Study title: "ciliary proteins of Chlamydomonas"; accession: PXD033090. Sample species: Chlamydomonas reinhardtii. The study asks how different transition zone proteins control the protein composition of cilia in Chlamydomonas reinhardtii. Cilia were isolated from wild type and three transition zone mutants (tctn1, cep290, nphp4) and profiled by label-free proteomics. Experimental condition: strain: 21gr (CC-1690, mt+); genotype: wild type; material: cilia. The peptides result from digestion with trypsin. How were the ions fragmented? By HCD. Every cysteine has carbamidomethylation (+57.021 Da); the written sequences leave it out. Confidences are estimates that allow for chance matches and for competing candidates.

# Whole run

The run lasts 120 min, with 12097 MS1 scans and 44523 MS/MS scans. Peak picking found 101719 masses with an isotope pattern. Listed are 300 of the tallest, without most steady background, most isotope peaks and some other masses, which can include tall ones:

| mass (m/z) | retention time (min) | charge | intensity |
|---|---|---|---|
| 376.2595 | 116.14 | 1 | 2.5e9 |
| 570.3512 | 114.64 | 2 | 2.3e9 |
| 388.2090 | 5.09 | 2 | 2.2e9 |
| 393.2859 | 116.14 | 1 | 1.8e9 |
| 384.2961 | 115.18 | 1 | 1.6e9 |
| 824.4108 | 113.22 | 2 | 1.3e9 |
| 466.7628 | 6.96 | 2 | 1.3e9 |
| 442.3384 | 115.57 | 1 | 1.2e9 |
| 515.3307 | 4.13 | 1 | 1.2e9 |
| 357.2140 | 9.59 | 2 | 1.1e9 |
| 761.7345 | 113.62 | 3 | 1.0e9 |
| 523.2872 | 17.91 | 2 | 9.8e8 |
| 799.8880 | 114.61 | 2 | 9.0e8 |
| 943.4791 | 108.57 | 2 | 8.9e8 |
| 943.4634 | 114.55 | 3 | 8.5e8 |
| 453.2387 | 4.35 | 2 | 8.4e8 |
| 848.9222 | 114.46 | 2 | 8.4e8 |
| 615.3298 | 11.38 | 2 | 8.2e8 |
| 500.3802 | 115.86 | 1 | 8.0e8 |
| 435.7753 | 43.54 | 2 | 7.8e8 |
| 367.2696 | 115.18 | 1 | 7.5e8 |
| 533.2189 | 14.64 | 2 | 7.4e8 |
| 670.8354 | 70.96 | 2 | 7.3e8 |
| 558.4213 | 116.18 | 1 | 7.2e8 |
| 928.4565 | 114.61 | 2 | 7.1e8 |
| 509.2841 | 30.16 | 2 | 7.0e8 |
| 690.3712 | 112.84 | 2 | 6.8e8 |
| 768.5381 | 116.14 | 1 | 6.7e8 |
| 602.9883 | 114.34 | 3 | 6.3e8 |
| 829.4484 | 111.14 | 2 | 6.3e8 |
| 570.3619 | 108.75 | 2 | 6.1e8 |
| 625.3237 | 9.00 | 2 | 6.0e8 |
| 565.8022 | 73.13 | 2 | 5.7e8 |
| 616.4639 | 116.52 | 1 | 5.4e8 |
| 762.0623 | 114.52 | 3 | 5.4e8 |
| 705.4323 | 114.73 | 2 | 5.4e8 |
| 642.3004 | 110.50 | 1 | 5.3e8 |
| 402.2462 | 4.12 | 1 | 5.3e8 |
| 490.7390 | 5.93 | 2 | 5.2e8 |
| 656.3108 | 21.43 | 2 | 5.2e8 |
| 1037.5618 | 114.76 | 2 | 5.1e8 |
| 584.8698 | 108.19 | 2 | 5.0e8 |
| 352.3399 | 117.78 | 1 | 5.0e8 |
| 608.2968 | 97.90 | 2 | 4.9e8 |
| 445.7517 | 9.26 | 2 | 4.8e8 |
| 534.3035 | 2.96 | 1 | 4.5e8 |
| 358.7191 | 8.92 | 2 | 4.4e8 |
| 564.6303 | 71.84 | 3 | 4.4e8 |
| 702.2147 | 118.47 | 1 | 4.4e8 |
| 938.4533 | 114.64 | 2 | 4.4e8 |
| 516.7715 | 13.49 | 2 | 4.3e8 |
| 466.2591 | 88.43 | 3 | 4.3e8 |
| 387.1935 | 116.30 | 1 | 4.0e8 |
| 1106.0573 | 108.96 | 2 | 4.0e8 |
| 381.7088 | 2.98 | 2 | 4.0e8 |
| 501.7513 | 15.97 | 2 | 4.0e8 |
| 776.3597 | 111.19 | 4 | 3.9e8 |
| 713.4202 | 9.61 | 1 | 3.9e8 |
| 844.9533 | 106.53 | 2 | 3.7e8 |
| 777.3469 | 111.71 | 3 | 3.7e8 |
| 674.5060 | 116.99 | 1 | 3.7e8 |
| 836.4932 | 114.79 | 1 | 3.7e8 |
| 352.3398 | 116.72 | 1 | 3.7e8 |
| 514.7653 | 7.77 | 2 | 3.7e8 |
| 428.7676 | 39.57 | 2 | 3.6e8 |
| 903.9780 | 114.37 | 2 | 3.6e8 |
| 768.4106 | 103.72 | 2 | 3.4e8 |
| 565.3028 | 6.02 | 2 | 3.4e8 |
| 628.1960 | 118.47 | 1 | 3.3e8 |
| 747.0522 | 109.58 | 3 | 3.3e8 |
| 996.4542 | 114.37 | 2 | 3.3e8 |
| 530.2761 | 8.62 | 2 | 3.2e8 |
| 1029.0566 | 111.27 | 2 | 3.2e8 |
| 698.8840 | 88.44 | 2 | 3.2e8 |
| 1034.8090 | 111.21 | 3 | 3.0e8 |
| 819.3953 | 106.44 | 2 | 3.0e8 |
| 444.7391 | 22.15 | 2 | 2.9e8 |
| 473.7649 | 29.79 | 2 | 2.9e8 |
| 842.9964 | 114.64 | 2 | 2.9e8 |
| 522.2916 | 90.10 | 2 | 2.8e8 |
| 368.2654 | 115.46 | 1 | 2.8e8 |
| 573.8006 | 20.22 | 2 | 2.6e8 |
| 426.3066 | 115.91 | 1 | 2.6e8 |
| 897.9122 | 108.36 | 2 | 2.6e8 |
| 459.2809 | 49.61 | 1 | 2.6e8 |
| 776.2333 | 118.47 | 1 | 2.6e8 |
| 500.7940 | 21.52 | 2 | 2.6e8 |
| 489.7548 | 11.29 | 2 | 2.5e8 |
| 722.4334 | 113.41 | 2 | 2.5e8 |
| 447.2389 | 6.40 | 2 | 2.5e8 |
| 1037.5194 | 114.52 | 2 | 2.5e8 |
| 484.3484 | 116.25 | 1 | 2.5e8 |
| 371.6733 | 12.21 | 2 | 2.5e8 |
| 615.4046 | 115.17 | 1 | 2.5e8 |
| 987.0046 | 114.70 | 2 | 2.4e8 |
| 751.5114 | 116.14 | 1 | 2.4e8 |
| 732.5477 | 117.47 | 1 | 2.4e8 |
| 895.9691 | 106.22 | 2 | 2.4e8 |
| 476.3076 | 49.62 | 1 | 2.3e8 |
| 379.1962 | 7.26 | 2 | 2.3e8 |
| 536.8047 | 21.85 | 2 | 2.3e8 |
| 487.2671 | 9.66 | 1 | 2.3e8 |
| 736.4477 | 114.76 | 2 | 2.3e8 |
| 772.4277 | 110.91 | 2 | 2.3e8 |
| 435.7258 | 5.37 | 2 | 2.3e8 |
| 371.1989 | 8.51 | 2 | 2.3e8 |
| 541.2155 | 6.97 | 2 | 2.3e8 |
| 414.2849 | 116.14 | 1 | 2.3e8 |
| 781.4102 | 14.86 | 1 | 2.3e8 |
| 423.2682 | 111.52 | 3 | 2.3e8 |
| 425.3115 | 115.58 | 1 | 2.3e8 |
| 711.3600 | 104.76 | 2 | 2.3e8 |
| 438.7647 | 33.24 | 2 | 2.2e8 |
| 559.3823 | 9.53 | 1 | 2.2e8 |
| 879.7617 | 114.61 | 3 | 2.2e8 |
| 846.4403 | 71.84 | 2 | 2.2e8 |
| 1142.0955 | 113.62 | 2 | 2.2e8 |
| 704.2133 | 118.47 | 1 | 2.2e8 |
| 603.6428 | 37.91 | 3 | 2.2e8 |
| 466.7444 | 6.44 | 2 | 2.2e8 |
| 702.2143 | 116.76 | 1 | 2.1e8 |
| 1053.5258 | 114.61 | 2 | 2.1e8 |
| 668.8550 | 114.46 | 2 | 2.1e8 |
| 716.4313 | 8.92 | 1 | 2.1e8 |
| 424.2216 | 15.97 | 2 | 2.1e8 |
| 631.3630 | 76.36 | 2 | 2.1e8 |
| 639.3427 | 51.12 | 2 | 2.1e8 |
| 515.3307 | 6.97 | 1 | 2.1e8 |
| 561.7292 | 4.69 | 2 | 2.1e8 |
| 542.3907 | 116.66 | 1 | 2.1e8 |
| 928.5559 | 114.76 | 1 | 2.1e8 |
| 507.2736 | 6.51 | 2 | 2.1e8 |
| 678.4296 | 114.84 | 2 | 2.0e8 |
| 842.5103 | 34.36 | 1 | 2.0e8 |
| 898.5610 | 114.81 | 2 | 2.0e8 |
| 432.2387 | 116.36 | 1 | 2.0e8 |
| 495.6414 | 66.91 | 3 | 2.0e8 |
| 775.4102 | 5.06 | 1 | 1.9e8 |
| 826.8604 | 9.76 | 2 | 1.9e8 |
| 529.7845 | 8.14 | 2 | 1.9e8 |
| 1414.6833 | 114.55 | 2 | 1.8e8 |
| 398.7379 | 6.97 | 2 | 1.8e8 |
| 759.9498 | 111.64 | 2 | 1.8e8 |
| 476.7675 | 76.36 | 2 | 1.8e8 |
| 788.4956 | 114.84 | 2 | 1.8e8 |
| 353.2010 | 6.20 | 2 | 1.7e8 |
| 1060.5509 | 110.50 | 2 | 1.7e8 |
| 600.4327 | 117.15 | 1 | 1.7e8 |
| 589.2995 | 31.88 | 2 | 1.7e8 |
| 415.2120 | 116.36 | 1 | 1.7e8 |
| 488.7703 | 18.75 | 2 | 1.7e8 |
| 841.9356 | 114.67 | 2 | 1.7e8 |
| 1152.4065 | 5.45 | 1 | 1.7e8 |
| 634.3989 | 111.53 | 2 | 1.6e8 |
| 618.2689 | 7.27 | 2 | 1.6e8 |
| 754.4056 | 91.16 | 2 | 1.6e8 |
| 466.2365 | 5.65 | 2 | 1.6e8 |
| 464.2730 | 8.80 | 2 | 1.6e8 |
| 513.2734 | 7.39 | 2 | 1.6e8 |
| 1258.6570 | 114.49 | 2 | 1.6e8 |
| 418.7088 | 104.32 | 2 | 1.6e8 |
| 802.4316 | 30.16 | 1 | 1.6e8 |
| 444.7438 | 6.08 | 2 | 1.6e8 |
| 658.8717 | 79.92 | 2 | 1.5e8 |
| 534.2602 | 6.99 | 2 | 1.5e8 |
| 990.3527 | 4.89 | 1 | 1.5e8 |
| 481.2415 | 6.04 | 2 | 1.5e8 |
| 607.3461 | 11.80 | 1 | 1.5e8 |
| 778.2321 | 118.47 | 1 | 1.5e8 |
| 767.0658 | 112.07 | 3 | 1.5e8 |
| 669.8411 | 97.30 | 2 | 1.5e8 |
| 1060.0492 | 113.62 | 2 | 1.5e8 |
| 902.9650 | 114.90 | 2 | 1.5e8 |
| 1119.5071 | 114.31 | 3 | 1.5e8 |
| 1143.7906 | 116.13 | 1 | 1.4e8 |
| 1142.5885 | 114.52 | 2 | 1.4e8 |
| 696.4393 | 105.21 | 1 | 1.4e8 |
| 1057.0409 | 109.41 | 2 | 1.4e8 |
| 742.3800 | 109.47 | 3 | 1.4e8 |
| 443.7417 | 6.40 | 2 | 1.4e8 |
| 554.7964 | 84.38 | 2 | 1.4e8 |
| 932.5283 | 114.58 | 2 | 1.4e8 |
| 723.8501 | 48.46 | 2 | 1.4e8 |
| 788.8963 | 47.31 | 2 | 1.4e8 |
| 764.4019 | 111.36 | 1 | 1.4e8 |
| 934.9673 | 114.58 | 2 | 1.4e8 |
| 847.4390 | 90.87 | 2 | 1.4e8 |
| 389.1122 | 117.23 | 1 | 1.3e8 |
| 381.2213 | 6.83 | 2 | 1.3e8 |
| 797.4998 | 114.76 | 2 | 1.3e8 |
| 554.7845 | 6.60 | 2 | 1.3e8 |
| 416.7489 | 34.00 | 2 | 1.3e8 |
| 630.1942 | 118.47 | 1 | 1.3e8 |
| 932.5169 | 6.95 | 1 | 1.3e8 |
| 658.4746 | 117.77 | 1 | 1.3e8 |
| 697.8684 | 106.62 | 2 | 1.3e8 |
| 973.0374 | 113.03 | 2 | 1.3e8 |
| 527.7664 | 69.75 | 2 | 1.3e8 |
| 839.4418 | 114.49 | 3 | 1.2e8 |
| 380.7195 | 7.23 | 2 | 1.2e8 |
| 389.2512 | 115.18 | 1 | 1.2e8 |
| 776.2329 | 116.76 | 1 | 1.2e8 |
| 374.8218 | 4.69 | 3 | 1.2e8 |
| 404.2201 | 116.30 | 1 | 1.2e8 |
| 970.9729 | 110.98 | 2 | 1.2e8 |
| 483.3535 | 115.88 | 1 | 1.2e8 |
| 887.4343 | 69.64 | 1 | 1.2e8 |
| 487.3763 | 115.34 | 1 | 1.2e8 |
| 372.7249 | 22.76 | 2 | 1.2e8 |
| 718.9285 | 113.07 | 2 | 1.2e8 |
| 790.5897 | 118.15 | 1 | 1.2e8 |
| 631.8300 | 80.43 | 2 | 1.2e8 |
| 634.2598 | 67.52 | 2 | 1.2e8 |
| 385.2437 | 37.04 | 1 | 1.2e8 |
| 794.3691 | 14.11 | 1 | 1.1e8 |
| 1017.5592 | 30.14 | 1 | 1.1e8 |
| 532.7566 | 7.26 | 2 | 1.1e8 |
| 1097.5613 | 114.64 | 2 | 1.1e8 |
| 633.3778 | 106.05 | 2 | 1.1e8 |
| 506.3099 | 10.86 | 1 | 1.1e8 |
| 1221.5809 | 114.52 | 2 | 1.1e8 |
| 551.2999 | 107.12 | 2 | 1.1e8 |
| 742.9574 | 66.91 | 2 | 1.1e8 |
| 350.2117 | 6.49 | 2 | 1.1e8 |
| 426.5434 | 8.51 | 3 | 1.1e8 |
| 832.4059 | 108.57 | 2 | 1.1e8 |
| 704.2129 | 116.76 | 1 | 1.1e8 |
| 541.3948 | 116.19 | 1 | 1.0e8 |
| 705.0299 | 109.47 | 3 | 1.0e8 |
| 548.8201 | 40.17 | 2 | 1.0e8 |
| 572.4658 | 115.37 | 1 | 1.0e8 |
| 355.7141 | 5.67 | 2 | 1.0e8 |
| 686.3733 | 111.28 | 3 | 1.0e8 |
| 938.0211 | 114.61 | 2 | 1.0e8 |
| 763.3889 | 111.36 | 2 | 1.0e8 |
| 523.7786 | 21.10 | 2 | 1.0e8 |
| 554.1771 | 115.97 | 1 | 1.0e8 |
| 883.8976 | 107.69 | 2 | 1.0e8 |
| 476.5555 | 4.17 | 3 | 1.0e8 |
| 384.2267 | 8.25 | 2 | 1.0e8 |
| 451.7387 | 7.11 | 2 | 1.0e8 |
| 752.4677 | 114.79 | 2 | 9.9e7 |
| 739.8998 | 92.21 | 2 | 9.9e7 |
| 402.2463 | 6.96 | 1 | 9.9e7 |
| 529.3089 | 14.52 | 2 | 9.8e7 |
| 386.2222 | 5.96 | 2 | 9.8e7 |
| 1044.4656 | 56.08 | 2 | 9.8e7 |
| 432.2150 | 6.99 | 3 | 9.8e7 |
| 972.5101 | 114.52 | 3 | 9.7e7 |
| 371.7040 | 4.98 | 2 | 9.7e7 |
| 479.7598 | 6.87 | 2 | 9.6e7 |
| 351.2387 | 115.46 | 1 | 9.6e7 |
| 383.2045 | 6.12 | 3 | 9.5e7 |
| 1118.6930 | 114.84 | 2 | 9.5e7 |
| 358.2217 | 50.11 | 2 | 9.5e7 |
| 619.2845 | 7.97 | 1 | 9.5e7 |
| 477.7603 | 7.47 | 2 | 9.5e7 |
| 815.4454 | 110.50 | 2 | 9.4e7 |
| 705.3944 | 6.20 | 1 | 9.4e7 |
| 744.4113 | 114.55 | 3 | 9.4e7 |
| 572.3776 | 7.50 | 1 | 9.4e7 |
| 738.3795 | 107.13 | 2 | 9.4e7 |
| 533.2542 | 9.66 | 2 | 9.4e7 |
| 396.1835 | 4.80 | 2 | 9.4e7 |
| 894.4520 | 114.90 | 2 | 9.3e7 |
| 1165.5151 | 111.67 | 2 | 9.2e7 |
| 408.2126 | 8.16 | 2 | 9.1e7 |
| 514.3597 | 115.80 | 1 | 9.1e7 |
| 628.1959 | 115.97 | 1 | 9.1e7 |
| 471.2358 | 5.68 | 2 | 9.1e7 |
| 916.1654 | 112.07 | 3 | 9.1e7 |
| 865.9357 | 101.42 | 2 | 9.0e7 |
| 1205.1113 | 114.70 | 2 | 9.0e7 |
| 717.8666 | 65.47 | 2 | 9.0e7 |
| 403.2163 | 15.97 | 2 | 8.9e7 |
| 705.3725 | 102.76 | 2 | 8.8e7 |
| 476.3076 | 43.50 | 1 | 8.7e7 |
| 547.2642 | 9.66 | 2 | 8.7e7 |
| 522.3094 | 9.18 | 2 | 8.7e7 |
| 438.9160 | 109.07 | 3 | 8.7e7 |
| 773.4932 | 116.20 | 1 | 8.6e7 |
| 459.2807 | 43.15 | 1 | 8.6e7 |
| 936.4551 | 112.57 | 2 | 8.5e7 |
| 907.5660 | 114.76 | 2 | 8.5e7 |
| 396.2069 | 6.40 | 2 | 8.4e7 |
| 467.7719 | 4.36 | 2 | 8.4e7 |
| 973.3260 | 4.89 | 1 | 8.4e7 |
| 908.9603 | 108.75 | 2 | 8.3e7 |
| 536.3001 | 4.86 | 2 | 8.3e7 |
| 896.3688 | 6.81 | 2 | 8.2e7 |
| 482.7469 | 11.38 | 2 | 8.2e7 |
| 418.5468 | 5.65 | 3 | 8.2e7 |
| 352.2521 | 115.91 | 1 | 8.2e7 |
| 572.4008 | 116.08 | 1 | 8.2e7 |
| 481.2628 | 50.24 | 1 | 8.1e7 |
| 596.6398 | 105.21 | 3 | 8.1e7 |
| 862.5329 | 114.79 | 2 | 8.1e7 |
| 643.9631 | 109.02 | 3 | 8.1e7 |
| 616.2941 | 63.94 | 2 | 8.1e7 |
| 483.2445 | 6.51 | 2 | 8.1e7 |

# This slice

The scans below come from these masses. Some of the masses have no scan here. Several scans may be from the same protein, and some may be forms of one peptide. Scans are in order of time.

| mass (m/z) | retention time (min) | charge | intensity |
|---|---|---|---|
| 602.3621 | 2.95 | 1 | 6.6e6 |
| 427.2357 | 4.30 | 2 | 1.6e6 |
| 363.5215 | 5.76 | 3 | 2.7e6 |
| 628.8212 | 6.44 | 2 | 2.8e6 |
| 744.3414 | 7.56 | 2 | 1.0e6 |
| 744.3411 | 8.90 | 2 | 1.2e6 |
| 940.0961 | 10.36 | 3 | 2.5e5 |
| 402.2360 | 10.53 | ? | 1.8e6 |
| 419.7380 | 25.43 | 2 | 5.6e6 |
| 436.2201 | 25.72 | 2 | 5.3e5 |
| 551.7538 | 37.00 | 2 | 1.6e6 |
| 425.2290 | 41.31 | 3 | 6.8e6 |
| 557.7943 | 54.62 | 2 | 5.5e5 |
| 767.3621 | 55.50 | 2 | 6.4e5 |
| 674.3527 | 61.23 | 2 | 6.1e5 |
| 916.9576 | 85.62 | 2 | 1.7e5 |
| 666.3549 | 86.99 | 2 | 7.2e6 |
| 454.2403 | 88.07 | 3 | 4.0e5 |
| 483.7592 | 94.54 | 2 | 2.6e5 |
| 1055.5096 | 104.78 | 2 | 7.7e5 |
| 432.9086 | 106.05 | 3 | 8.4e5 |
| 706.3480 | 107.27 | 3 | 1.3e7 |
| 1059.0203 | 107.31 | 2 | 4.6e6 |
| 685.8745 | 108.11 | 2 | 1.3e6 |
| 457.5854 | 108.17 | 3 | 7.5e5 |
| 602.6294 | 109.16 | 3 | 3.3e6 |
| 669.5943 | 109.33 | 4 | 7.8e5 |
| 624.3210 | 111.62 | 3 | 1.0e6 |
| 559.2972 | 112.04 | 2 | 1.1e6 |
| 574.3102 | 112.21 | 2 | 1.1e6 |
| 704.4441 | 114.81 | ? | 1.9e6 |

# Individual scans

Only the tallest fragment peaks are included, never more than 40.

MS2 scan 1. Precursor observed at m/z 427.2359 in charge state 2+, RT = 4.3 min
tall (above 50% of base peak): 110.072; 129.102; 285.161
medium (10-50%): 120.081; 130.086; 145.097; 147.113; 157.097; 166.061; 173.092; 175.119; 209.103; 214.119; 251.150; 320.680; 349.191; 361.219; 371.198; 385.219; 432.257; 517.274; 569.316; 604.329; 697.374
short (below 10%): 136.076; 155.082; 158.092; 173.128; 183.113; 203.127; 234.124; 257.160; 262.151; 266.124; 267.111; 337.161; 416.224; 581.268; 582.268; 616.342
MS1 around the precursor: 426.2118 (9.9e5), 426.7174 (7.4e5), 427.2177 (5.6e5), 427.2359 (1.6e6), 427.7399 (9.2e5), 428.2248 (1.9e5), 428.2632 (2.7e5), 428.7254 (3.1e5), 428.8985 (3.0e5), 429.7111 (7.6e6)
Best match: GVGAHAVSR
Match confidence: high
Protein: AAA+ ATPase domain-containing protein (CHLRE_06g297850v5, A0A2K3DQQ4)
Annotation: 175.119: y1 +R, 262.151: y2 +S, 361.219: y3 +V, 432.257: y4 +A, 569.316: y5 +H, 320.680: y6(2+) +A, 697.374: y7 +G, 349.191: y7(2+), 157.097: b2 +GV, 214.119: b3 +G, 158.092: y1-17, 129.102: a2, 209.103: internal-AH, 266.124: internal-GAH, 337.161: internal-GAHA, 110.072: imm(H)

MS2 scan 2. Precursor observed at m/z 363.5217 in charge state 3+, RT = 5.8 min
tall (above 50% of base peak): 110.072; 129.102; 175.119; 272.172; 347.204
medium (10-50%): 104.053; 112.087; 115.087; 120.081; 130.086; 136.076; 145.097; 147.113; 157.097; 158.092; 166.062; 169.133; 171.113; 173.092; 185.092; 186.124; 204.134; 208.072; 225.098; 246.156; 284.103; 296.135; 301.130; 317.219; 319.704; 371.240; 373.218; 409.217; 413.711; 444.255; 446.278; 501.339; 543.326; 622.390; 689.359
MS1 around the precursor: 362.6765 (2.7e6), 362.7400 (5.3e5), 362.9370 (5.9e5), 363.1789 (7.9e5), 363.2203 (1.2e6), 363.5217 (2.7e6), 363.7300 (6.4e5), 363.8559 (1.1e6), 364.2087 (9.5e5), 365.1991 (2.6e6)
Best match: VYHNEVTAR
Match confidence: high
Protein: AAA+ ATPase domain-containing protein (CHLRE_06g297850v5, A0A2K3DQQ4)
Annotation: 175.119: y1 +R, 246.156: y2 +A, 347.204: y3 +T, 446.278: y4 +V, 689.359: y6 +NE, 413.711: y7(2+) +H, 158.092: y1-17, 110.072: imm(H), 112.087: imm(R-17), 136.076: imm(Y)
Probably mixed in: SHALLGK, 2+, precursor 363.22. Ions: 147.113: y1, 204.134: y2, 225.098: b2, 296.135: b3, 317.219: y3, 409.217: b4, 501.339: y5

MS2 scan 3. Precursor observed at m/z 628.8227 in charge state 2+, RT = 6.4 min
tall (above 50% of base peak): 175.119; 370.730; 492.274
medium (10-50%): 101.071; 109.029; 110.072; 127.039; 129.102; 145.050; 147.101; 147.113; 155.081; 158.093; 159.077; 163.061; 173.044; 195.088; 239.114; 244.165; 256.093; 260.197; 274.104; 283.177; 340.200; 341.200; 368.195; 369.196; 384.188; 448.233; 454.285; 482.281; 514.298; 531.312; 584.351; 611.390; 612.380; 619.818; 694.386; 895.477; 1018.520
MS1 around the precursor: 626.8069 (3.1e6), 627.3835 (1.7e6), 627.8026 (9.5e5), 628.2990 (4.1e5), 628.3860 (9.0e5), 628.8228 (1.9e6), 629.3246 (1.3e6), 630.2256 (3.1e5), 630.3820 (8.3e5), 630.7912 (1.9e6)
Best match: ASDAGDRPLQAR
Match confidence: fairly high
Protein: AAA+ ATPase domain-containing protein (CHLRE_06g297850v5, A0A2K3DQQ4)
Annotation: 175.119: y1 +R, 584.351: y5, 370.730: y6(2+) +R, 492.274: y9(2+) +AGD, 159.077: b2 +AS, 274.104: b3 +D, 158.093: y1-17, 895.477: y8-17, 256.093: b3-18, 619.818: parent-18(2+), 101.071: imm(Q)

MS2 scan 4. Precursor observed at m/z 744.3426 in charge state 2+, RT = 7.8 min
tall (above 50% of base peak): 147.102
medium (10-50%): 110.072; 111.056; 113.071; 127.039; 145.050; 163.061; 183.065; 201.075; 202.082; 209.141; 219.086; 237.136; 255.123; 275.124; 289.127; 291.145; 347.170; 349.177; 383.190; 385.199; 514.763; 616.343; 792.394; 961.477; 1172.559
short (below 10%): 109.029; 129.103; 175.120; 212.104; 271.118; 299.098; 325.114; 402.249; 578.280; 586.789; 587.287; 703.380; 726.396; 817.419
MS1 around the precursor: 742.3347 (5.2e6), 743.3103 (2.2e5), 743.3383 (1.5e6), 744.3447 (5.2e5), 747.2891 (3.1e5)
Best match: SNNPNGSNSPGSSLR
Match confidence: fairly high
Protein: AAA+ ATPase domain-containing protein (CHLRE_06g297850v5, A0A2K3DQQ4)
Annotation: 175.120: y1 +R, 616.343: y6, 703.380: y7 +S, 817.419: y8 +N, 961.477: y10 +GS, 1172.559: y12 +PN, 586.789: y12(2+), 202.082: b2 +SN, 578.280: y12-17(2+), 299.098: b3-17, 587.287: y12(2+) 13C

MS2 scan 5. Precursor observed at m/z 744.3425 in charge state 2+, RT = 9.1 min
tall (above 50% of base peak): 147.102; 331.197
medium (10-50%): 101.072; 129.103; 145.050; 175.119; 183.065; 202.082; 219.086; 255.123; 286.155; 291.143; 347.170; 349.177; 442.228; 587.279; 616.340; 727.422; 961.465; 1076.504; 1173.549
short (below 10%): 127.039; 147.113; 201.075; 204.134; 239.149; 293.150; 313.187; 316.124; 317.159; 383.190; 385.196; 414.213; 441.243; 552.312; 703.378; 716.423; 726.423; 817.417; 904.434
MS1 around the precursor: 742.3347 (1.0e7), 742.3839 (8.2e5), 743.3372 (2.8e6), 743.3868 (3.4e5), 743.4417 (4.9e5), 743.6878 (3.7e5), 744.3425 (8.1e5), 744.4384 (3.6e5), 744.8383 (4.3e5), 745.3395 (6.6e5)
The same precursor as scan 4. Recurring here: that scan's b2, y1, y6, y7, y8 and y10.
Best match: SNNPNGSNSPGSSLR
Match confidence: fairly high
Protein: AAA+ ATPase domain-containing protein (CHLRE_06g297850v5, A0A2K3DQQ4)
Annotation: 175.119: y1 +R, 616.340: y6, 703.378: y7 +S, 817.417: y8 +N, 961.465: y10 +GS, 202.082: b2 +SN, 316.124: b3 +N

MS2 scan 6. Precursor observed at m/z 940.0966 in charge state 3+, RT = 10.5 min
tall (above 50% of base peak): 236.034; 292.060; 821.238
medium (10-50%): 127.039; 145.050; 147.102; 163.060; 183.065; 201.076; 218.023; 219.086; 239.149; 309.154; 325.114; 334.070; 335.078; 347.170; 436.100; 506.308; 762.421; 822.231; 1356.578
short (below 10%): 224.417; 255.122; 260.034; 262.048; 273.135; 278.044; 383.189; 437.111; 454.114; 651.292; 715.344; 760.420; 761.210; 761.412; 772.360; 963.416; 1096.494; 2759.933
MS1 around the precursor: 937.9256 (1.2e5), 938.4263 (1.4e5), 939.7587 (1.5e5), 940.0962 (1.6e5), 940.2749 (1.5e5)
Best match: APSPAGSHAAN[+0.9840]GGAATAAGGGGGGGGQGSGGAGPNR as its M+1 isotope
Match confidence: low
Protein: AAA+ ATPase domain-containing protein (CHLRE_06g297850v5, A0A2K3DQQ4), if the peptide is right
Annotation: 715.344: y8, 772.360: y9 +G, 1356.578: y18, 651.292: b16-18(2+)

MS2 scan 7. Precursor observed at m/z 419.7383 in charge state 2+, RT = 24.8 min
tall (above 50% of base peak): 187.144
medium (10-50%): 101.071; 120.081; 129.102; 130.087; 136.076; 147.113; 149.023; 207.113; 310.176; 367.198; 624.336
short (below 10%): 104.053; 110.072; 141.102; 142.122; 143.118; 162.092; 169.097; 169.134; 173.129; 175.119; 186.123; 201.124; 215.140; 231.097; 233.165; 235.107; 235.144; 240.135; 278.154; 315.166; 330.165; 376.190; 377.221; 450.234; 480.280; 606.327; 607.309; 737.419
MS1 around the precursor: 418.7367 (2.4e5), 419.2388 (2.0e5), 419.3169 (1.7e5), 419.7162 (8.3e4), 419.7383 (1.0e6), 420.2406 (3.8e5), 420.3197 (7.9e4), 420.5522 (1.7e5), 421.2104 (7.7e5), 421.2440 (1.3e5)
Best match: TLGSLGYK
Match confidence: high
Protein: isocitrate lyase (CHLRE_06g282800v5, A8J244)
Annotation: 147.113: y1 +K, 310.176: y2 +Y, 367.198: y3 +G, 480.280: y4 +L, 624.336: y6 +GS, 737.419: y7 +L, 215.140: b2 +TL, 129.102: y1-18, 130.087: y1-17, 606.327: y6-18, 607.309: y6-17, 187.144: a2, 173.129: internal-SL-28, 201.124: internal-SL, 315.166: internal-GSLG, 136.076: imm(Y)

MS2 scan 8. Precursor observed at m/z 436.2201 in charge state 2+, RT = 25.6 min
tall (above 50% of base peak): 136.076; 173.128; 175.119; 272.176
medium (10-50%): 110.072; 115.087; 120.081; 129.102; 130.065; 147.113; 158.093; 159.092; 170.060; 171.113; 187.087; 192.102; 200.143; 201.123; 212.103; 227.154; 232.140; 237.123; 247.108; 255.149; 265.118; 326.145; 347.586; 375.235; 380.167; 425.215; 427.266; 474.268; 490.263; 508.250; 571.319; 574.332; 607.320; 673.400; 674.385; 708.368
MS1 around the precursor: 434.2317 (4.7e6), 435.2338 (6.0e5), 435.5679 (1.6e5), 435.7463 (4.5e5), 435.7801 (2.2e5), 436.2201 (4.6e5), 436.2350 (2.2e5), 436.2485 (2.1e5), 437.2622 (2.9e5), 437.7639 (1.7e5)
Best match: YTVFEGR
Match confidence: high
Protein: AAA+ ATPase domain-containing protein (CHLRE_06g297850v5, A0A2K3DQQ4)
Annotation: 175.119: y1 +R, 232.140: y2 +G, 508.250: y4 +FE, 607.320: y5 +V, 708.368: y6 +T, 265.118: b2 +YT, 158.093: y1-17, 247.108: b2-18, 237.123: a2, 120.081: imm(F), 136.076: imm(Y)

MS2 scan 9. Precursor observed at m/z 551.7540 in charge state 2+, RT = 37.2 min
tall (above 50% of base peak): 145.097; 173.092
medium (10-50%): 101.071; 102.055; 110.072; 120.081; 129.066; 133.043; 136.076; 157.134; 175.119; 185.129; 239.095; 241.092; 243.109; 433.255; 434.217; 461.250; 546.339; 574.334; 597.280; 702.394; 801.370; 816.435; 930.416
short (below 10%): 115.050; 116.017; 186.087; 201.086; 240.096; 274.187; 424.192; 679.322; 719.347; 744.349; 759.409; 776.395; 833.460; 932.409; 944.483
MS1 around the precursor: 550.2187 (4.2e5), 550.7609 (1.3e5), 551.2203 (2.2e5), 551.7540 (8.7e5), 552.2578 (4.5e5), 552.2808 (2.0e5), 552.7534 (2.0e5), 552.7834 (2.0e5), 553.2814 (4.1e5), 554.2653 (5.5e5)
Best match: TAEGFYCVR
Match confidence: high
Protein: isocitrate lyase (CHLRE_06g282800v5, A8J244)
Annotation: 175.119: y1 +R, 274.187: y2 +V, 434.217: y3 +C, 597.280: y4 +Y, 744.349: y5 +F, 801.370: y6 +G, 930.416: y7 +E, 173.092: b2 +TA, 145.097: a2, 201.086: internal-AE, 102.055: imm(E), 120.081: imm(F), 133.043: imm(C(cam)), 136.076: imm(Y)

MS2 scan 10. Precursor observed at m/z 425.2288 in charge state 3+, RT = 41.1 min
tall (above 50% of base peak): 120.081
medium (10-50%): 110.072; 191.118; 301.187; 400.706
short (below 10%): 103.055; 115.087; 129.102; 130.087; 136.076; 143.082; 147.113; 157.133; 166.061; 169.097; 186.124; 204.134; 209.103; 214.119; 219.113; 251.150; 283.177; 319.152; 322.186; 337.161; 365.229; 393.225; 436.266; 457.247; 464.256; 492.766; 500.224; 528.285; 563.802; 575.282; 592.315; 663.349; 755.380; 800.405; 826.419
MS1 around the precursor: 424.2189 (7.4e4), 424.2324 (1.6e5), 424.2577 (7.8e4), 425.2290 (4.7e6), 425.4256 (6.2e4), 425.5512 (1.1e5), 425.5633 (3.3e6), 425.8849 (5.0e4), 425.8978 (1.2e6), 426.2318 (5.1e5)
Best match: FAAAIHAQYPGK
Match confidence: high
Protein: isocitrate lyase (CHLRE_06g282800v5, A8J244)
Annotation: 147.113: y1 +K, 204.134: y2 +G, 301.187: y3 +P, 464.256: y4 +Y, 592.315: y5 +Q, 663.349: y6 +A, 800.405: y7 +H, 400.706: y7(2+), 457.247: y8(2+) +I, 492.766: y9(2+) +A, 528.285: y10(2+) +A, 563.802: y11(2+) +A, 219.113: b2 +FA, 129.102: y1-18, 130.087: y1-17, 186.124: y2-18, 283.177: y3-18, 575.282: y5-17, 191.118: a2, 115.087: internal-AA-28, 143.082: internal-AA, 209.103: internal-HA, 214.119: internal-AAA, 251.150: internal-IH, 322.186: internal-AIH, 337.161: internal-HAQ, 393.225: internal-AAIH, 500.224: internal-HAQY, 110.072: imm(H), 120.081: imm(F), 136.076: imm(Y)

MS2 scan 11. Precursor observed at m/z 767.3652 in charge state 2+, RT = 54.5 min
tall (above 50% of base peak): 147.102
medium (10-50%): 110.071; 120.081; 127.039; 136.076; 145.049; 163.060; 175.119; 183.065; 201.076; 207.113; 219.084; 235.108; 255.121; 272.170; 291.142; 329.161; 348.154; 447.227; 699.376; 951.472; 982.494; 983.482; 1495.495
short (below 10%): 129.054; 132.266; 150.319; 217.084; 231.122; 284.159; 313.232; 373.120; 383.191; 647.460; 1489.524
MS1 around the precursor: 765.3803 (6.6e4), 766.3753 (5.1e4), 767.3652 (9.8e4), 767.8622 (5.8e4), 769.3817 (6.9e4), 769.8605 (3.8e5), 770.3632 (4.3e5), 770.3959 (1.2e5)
Best match: AYTDTPADGDAALPR
Match confidence: fairly high
Protein: AAA+ ATPase domain-containing protein (CHLRE_06g297850v5, A0A2K3DQQ4)
Annotation: 175.119: y1 +R, 272.170: y2 +P, 699.376: y7, 982.494: y10 +PAD, 235.108: b2 +AY, 207.113: a2, 136.076: imm(Y)

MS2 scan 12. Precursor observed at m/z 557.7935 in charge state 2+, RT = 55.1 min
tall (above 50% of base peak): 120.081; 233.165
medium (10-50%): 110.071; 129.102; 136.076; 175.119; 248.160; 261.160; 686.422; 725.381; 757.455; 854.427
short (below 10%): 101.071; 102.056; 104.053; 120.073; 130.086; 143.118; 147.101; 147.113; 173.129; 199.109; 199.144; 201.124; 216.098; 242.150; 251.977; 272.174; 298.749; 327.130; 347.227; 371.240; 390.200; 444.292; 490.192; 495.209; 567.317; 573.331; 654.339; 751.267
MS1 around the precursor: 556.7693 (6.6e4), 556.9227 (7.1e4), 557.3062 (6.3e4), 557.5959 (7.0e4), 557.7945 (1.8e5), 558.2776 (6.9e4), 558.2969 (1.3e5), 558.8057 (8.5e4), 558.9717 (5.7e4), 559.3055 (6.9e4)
Best match: FLEASGYVTK
Match confidence: high
Protein: AAA+ ATPase domain-containing protein (CHLRE_06g297850v5, A0A2K3DQQ4)
Annotation: 147.113: y1 +K, 248.160: y2 +T, 347.227: y3 +V, 567.317: y5 +GY, 654.339: y6 +S, 725.381: y7 +A, 854.427: y8 +E, 261.160: b2 +FL, 390.200: b3 +E, 129.102: y1-18, 130.086: y1-17, 233.165: a2, 173.129: internal-VT-28, 201.124: internal-VT, 216.098: internal-ASG, 102.056: imm(E), 120.081: imm(F), 136.076: imm(Y)

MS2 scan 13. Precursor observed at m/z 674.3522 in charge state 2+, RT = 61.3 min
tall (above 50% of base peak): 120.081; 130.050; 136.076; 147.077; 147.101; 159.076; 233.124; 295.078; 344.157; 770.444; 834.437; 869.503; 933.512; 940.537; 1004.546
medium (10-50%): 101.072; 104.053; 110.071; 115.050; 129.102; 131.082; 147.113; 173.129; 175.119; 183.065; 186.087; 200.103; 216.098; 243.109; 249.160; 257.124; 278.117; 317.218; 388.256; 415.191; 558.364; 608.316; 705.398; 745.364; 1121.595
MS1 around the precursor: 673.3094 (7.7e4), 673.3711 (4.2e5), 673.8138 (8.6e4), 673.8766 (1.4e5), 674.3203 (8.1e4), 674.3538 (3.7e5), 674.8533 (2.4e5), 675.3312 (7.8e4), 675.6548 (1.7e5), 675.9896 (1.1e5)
Best match: TGGQAVEM[+15.9949]VAAGLK
Match confidence: high
Protein: isocitrate lyase (CHLRE_06g282800v5, A8J244)
Annotation: 147.113: y1 +K, 317.218: y3 +GL, 388.256: y4 +A, 558.364: y6 +VA, 705.398: y7 +M[+15.9949], 834.437: y8 +E, 933.512: y9 +V, 1004.546: y10 +A, 159.076: b2 +TG, 216.098: b3 +G, 344.157: b4 +Q, 415.191: b5 +A, 129.102: y1-18, 770.444: y8-64, 131.082: a2, 200.103: internal-AAG, 243.109: internal-GGQ, 257.124: internal-GQA, 101.072: imm(Q), 104.053: imm(M)

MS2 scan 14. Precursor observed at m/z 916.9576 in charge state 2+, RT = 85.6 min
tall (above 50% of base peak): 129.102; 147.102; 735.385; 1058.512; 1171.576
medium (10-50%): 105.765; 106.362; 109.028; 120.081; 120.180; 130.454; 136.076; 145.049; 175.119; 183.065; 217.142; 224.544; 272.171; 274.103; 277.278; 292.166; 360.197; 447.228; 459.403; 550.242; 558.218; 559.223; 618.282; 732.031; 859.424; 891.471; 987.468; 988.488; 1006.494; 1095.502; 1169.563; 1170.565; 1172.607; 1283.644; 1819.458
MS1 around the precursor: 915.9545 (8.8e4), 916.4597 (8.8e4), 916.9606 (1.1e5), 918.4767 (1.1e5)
Best match: GTDLYLYDGVPQHTPR as its M+1 isotope
Match confidence: high
Protein: AAA+ ATPase domain-containing protein (CHLRE_06g297850v5, A0A2K3DQQ4)
Annotation: 175.119: y1 +R, 272.171: y2 +P, 735.385: y6, 891.471: y8 +GV, 1006.494: y9 +D, 1169.563: y10 +Y, 274.103: b3 +GTD, 550.242: b5 +LY, 988.488: y9-18, 136.076: imm(Y), 1170.565: y10 13C

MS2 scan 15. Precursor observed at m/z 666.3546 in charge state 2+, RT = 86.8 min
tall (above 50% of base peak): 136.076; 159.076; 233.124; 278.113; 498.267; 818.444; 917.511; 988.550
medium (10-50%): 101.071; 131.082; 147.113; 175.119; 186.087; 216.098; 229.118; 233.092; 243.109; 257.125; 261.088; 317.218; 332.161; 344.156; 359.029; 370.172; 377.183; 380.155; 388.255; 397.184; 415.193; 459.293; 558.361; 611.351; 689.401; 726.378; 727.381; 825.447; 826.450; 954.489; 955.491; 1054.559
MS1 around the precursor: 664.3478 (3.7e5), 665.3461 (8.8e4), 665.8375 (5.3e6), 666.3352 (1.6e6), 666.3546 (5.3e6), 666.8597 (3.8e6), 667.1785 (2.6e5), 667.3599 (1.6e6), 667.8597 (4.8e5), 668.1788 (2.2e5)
Compared with scan 13, this peptide measures about 16.00 Da lighter. Shared peaks include scan 13's b2, b3, b4, b5, y1, y3, y4 and y6. Shifted by that mass: that scan's y7 to 689.401, y8 to 818.444, y9 to 917.511, y10 to 988.550.
Best match: TGGQAVEMVAAGLK
Match confidence: high
Protein: isocitrate lyase (CHLRE_06g282800v5, A8J244)
Annotation: 147.113: y1 +K, 317.218: y3 +GL, 388.255: y4 +A, 459.293: y5 +A, 558.361: y6 +V, 689.401: y7 +M, 818.444: y8 +E, 917.511: y9 +V, 988.550: y10 +A, 159.076: b2 +TG, 216.098: b3 +G, 344.156: b4 +Q, 415.193: b5 +A, 397.184: b5-18, 131.082: a2, 186.087: internal-GQ, 229.118: internal-VE, 243.109: internal-GGQ, 257.125: internal-GQA, 261.088: internal-EM, 101.071: imm(Q)

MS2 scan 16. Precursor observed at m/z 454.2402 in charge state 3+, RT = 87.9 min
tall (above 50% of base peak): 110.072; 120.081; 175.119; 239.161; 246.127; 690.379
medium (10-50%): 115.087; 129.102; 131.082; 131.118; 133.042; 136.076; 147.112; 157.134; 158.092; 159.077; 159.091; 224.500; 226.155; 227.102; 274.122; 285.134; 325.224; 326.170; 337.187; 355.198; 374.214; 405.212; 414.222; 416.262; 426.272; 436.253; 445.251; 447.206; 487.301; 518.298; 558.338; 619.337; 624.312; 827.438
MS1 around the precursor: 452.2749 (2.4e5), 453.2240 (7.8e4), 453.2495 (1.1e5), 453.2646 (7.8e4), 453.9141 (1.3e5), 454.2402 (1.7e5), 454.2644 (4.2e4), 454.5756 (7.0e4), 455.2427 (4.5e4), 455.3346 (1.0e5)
Best match: LCLFHATLTER
Match confidence: high
Protein: AAA+ ATPase domain-containing protein (CHLRE_06g297850v5, A0A2K3DQQ4)
Annotation: 175.119: y1 +R, 405.212: y3 +TE, 518.298: y4 +L, 619.337: y5 +T, 690.379: y6 +A, 827.438: y7 +H, 414.222: y7(2+), 624.312: y10(2+) +CLF, 274.122: b2 +LC, 158.092: y1-17, 246.127: a2, 285.134: internal-FH, 110.072: imm(H), 120.081: imm(F), 133.042: imm(C(cam))

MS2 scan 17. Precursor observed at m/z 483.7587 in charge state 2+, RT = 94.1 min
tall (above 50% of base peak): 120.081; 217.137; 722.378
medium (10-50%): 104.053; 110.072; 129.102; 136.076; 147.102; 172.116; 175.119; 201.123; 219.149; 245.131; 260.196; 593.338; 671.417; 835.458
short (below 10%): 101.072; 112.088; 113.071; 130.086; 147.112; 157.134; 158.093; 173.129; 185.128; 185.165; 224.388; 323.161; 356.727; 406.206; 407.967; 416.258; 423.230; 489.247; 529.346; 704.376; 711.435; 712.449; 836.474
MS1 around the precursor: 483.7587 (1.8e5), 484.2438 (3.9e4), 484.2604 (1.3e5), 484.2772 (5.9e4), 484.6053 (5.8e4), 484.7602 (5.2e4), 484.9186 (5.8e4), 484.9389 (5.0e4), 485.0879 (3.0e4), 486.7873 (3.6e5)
Best match: MLEGLFTR
Match confidence: high
Protein: AAA+ ATPase domain-containing protein (CHLRE_06g297850v5, A0A2K3DQQ4)
Annotation: 175.119: y1 +R, 423.230: y3 +FT, 593.338: y5 +GL, 722.378: y6 +E, 835.458: y7 +L, 245.131: b2 +ML, 158.093: y1-17, 406.206: y3-17, 704.376: y6-18, 217.137: a2, 104.053: imm(M), 112.088: imm(R-17), 120.081: imm(F)

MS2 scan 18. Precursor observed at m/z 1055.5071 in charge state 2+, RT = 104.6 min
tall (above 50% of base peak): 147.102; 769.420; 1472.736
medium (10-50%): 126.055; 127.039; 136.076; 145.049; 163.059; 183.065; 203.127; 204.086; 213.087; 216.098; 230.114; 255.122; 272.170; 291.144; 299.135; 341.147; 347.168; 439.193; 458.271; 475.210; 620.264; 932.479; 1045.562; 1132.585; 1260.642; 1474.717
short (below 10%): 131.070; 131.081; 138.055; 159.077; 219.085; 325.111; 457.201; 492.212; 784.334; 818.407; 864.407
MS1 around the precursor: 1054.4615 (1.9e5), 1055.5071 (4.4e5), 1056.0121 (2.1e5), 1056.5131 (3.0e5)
Best match: SASQTYPDQSLYPVDSVPR
Match confidence: high
Protein: isocitrate lyase (CHLRE_06g282800v5, A8J244)
Annotation: 272.170: y2 +PR, 458.271: y4 +SV, 769.420: y7 +PVD, 932.479: y8 +Y, 1045.562: y9 +L, 1132.585: y10 +S, 1260.642: y11 +Q, 1472.736: y13 +PD, 818.407: y14(2+) +Y, 159.077: b2 +SA, 475.210: b5 +SQT, 457.201: b5-18, 620.264: b6-18, 131.081: a2, 213.087: internal-PD, 216.098: internal-SQ, 230.114: internal-QT, 341.147: internal-PDQ, 136.076: imm(Y)

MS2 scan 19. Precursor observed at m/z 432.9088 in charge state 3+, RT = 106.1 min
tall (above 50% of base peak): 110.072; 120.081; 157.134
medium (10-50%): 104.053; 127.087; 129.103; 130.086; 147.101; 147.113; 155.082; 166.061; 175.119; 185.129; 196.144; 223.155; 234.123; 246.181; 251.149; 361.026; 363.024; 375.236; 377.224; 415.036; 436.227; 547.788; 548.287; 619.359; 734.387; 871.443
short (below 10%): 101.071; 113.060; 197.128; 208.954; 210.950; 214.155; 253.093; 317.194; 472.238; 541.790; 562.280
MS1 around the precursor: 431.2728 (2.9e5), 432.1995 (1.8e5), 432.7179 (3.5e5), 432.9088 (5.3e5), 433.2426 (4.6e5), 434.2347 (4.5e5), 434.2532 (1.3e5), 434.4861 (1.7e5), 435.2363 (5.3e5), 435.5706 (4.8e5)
Best match: ALQLHDMLSIR
Match confidence: high
Protein: AAA+ ATPase domain-containing protein (CHLRE_06g297850v5, A0A2K3DQQ4)
Annotation: 175.119: y1 +R, 375.236: y3 +SI, 619.359: y5 +ML, 734.387: y6 +D, 871.443: y7 +H, 436.227: y7(2+), 185.129: b2 +AL, 547.788: y9-18(2+), 548.287: y9-17(2+), 157.134: a2, 223.155: internal-LH-28, 251.149: internal-LH, 253.093: internal-HD, 101.071: imm(Q), 104.053: imm(M), 110.072: imm(H)

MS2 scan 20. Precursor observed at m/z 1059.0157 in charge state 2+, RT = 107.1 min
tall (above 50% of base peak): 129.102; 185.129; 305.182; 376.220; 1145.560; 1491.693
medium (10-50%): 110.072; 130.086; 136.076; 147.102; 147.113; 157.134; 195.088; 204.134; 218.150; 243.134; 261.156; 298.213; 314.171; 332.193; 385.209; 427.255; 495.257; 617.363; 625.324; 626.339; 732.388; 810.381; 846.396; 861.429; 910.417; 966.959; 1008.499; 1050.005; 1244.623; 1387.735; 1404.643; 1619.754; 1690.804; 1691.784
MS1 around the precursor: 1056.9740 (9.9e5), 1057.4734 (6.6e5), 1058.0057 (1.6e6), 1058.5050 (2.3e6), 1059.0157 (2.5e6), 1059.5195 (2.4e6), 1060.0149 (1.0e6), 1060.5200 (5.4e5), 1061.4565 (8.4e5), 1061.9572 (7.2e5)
Best match: ALIEAGASCVHFEDQLASAK
Match confidence: fairly high
Protein: isocitrate lyase (CHLRE_06g282800v5, A8J244)
Annotation: 147.113: y1 +K, 218.150: y2 +A, 305.182: y3 +S, 376.220: y4 +A, 617.363: y6 +QL, 732.388: y7 +D, 861.429: y8 +E, 1008.499: y9 +F, 1145.560: y10 +H, 1244.623: y11 +V, 1491.693: y13 +SC, 1619.754: y15 +GA, 810.381: y15(2+), 910.417: y17(2+) +EA, 966.959: y18(2+) +I, 185.129: b2 +AL, 298.213: b3 +I, 427.255: b4 +E, 129.102: y1-18, 130.086: y1-17, 157.134: a2, 1050.005: parent-18(2+), 243.134: internal-IE, 314.171: internal-IEA, 110.072: imm(H)

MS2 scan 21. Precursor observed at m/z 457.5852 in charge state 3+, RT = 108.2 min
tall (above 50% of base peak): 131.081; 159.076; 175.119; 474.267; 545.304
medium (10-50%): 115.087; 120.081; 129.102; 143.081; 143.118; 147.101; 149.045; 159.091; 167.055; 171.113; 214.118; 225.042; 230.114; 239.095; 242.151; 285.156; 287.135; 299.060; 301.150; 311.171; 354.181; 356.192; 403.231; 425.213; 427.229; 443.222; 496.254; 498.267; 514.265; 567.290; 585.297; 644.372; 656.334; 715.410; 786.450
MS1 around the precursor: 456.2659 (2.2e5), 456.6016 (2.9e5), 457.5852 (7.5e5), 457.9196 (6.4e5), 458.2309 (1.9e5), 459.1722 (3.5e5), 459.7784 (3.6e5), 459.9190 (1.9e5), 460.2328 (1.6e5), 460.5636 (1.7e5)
Best match: SAAAAAAAAAVAAVER
Match confidence: high
Protein: AAA+ ATPase domain-containing protein (CHLRE_06g297850v5, A0A2K3DQQ4)
Annotation: 175.119: y1 +R, 403.231: y3 +VE, 474.267: y4 +A, 545.304: y5 +A, 644.372: y6 +V, 715.410: y7 +A, 786.450: y8 +A, 159.076: b2 +SA, 230.114: b3 +A, 301.150: b4 +A, 443.222: b6 +AA, 514.265: b7 +A, 585.297: b8 +A, 656.334: b9 +A, 287.135: y2-17, 354.181: b5-18, 425.213: b6-18, 496.254: b7-18, 567.290: b8-18, 131.081: a2, 115.087: internal-AA-28, 143.081: internal-AA, 143.118: internal-AV-28, 171.113: internal-AV, 214.118: internal-AAA, 242.151: internal-AAV, 285.156: internal-AAAA

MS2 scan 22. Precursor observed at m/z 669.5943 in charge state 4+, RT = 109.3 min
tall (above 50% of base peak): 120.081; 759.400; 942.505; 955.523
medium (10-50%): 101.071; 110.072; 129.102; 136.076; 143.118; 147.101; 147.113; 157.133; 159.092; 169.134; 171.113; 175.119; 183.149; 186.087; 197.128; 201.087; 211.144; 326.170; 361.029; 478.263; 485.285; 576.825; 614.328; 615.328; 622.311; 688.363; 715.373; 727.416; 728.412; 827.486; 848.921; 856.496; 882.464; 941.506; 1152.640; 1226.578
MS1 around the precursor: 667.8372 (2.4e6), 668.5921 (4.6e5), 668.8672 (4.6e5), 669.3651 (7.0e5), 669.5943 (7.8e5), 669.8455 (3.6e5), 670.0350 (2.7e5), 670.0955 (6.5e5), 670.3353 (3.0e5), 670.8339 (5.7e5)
Best match: WNHIAPLFGAQAFHEQLPEEGKR
Match confidence: low
Protein: AAA+ ATPase domain-containing protein (CHLRE_06g297850v5, A0A2K3DQQ4), if the peptide is right
Annotation: 175.119: y1 +R, 715.373: y6, 848.921: y15(2+), 622.311: b5, 614.328: internal-PLFGAQ, 101.071: imm(Q), 110.072: imm(H), 120.081: imm(F), 159.092: imm(W)
Probably mixed in: AELQLAGGAAVAPVAGGVEAAGK, 3+, precursor 669.70. Ions: 147.113: y1, 201.087: b2, 688.363: y8, 759.400: y9, 882.464: b10, 955.523: y11

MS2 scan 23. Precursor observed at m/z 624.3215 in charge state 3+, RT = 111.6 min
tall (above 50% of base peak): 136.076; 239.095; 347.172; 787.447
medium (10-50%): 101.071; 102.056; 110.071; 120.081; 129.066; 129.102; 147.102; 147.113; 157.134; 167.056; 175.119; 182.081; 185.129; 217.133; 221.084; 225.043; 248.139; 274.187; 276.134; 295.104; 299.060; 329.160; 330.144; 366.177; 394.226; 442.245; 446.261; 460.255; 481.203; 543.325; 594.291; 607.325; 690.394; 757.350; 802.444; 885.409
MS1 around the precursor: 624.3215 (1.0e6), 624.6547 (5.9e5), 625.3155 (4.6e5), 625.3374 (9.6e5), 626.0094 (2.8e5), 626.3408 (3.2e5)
Best match: DIHDIYQAGAPFGTPLR
Match confidence: high
Protein: AAA+ ATPase domain-containing protein (CHLRE_06g297850v5, A0A2K3DQQ4)
Annotation: 175.119: y1 +R, 543.325: y5, 690.394: y6 +F, 787.447: y7 +P, 394.226: y7(2+), 366.177: b3 +DIH, 481.203: b4 +D, 594.291: b5 +I, 757.350: b6 +Y, 885.409: b7 +Q, 101.071: imm(Q), 110.071: imm(H), 120.081: imm(F), 136.076: imm(Y)

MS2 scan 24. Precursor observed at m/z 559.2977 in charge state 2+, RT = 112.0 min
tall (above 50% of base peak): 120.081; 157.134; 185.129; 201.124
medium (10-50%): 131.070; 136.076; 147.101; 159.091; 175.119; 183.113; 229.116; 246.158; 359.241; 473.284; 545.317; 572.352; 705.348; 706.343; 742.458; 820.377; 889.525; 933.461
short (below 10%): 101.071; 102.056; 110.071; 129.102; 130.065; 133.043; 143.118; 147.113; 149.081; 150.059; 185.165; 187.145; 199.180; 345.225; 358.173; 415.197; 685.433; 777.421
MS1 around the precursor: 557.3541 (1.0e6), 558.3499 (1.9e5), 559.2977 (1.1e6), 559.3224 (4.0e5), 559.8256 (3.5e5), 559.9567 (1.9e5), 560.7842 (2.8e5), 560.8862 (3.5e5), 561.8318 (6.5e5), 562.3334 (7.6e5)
Best match: ALLDCWLAR
Match confidence: high
Protein: AAA+ ATPase domain-containing protein (CHLRE_06g297850v5, A0A2K3DQQ4)
Annotation: 175.119: y1 +R, 246.158: y2 +A, 359.241: y3 +L, 545.317: y4 +W, 705.348: y5 +C, 820.377: y6 +D, 933.461: y7 +L, 185.129: b2 +AL, 157.134: a2, 201.124: internal-LD-28, 229.116: internal-LD, 133.043: imm(C(cam)), 159.091: imm(W)

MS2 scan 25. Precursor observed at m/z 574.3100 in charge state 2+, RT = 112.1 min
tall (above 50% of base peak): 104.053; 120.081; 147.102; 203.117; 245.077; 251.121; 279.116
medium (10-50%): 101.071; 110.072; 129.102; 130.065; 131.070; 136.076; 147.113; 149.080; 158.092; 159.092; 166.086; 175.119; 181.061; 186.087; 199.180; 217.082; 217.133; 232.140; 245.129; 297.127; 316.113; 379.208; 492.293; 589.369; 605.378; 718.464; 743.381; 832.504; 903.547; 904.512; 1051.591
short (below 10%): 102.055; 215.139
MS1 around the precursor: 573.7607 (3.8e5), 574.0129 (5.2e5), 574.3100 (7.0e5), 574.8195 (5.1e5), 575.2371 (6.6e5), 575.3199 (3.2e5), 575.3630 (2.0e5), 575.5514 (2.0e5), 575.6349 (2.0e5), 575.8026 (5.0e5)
Best match: DEANLLLFGR
Match confidence: high
Protein: AAA+ ATPase domain-containing protein (CHLRE_06g297850v5, A0A2K3DQQ4)
Annotation: 175.119: y1 +R, 232.140: y2 +G, 379.208: y3 +F, 492.293: y4 +L, 605.378: y5 +L, 718.464: y6 +L, 832.504: y7 +N, 903.547: y8 +A, 245.077: b2 +DE, 316.113: b3 +A, 158.092: y1-17, 217.082: a2, 102.055: imm(E), 120.081: imm(F)

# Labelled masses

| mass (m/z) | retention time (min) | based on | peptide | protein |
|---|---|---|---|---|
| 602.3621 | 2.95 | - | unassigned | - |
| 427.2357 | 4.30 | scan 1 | GVGAHAVSR | AAA+ ATPase domain-containing protein (A0A2K3DQQ4) |
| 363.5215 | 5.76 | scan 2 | VYHNEVTAR | AAA+ ATPase domain-containing protein (A0A2K3DQQ4) |
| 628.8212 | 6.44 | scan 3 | ASDAGDRPLQAR | AAA+ ATPase domain-containing protein (A0A2K3DQQ4) |
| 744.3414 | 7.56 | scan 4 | SNNPNGSNSPGSSLR | AAA+ ATPase domain-containing protein (A0A2K3DQQ4) |
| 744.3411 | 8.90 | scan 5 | SNNPNGSNSPGSSLR | AAA+ ATPase domain-containing protein (A0A2K3DQQ4) |
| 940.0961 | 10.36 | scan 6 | APSPAGSHAAN[+0.9840]GGAATAAGGGGGGGGQGSGGAGPNR as its M+1 isotope (uncertain) | AAA+ ATPase domain-containing protein (A0A2K3DQQ4), if the peptide is right |
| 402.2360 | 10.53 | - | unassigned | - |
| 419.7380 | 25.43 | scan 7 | TLGSLGYK | isocitrate lyase (A8J244) |
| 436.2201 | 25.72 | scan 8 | YTVFEGR | AAA+ ATPase domain-containing protein (A0A2K3DQQ4) |
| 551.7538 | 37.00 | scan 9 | TAEGFYCVR | isocitrate lyase (A8J244) |
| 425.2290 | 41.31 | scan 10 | FAAAIHAQYPGK | isocitrate lyase (A8J244) |
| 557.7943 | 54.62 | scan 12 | FLEASGYVTK | AAA+ ATPase domain-containing protein (A0A2K3DQQ4) |
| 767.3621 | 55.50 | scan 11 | AYTDTPADGDAALPR | AAA+ ATPase domain-containing protein (A0A2K3DQQ4) |
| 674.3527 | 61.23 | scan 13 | TGGQAVEM[+15.9949]VAAGLK | isocitrate lyase (A8J244) |
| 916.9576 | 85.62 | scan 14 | GTDLYLYDGVPQHTPR as its M+1 isotope | AAA+ ATPase domain-containing protein (A0A2K3DQQ4) |
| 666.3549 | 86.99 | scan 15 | TGGQAVEMVAAGLK | isocitrate lyase (A8J244) |
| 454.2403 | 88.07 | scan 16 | LCLFHATLTER | AAA+ ATPase domain-containing protein (A0A2K3DQQ4) |
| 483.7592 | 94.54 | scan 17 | MLEGLFTR | AAA+ ATPase domain-containing protein (A0A2K3DQQ4) |
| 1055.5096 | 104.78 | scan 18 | SASQTYPDQSLYPVDSVPR | isocitrate lyase (A8J244) |
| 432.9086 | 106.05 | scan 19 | ALQLHDMLSIR | AAA+ ATPase domain-containing protein (A0A2K3DQQ4) |
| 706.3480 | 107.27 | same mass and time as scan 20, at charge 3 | ALIEAGASCVHFEDQLASAK | isocitrate lyase (A8J244) |
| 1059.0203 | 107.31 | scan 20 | ALIEAGASCVHFEDQLASAK | isocitrate lyase (A8J244) |
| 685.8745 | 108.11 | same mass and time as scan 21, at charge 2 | SAAAAAAAAAVAAVER | AAA+ ATPase domain-containing protein (A0A2K3DQQ4) |
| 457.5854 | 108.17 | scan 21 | SAAAAAAAAAVAAVER | AAA+ ATPase domain-containing protein (A0A2K3DQQ4) |
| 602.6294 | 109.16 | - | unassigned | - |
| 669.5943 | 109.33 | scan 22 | WNHIAPLFGAQAFHEQLPEEGKR (uncertain) | AAA+ ATPase domain-containing protein (A0A2K3DQQ4), if the peptide is right |
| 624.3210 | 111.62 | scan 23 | DIHDIYQAGAPFGTPLR | AAA+ ATPase domain-containing protein (A0A2K3DQQ4) |
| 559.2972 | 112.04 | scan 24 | ALLDCWLAR | AAA+ ATPase domain-containing protein (A0A2K3DQQ4) |
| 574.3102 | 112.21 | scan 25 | DEANLLLFGR | AAA+ ATPase domain-containing protein (A0A2K3DQQ4) |
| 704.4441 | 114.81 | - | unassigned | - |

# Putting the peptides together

- Scans 1, 2, 3, 4, 5, 8, 11, 12, 14, 16, 17, 19, 21, 23, 24 and 25: 15 peptides of AAA+ ATPase domain-containing protein (CHLRE_06g297850v5, A0A2K3DQQ4). These scans cover residues 518-526, 1084-1099, 1106-1120, 1216-1231, 2244-2260, 2298-2306, 2464-2470, 2715-2725, 2883-2891, 2917-2931, 2957-2968, 3259-3266, 4717-4736 and 5463-5473 of its 6150 residues. Scans 6 and 22 may belong here too.
- Scans 7, 9, 10, 13, 15, 18 and 20: 6 peptides of isocitrate lyase (CHLRE_06g282800v5, A8J244). These scans cover residues 61-74, 89-107, 157-176, 241-249, 284-295 and 322-329 of its 417 residues.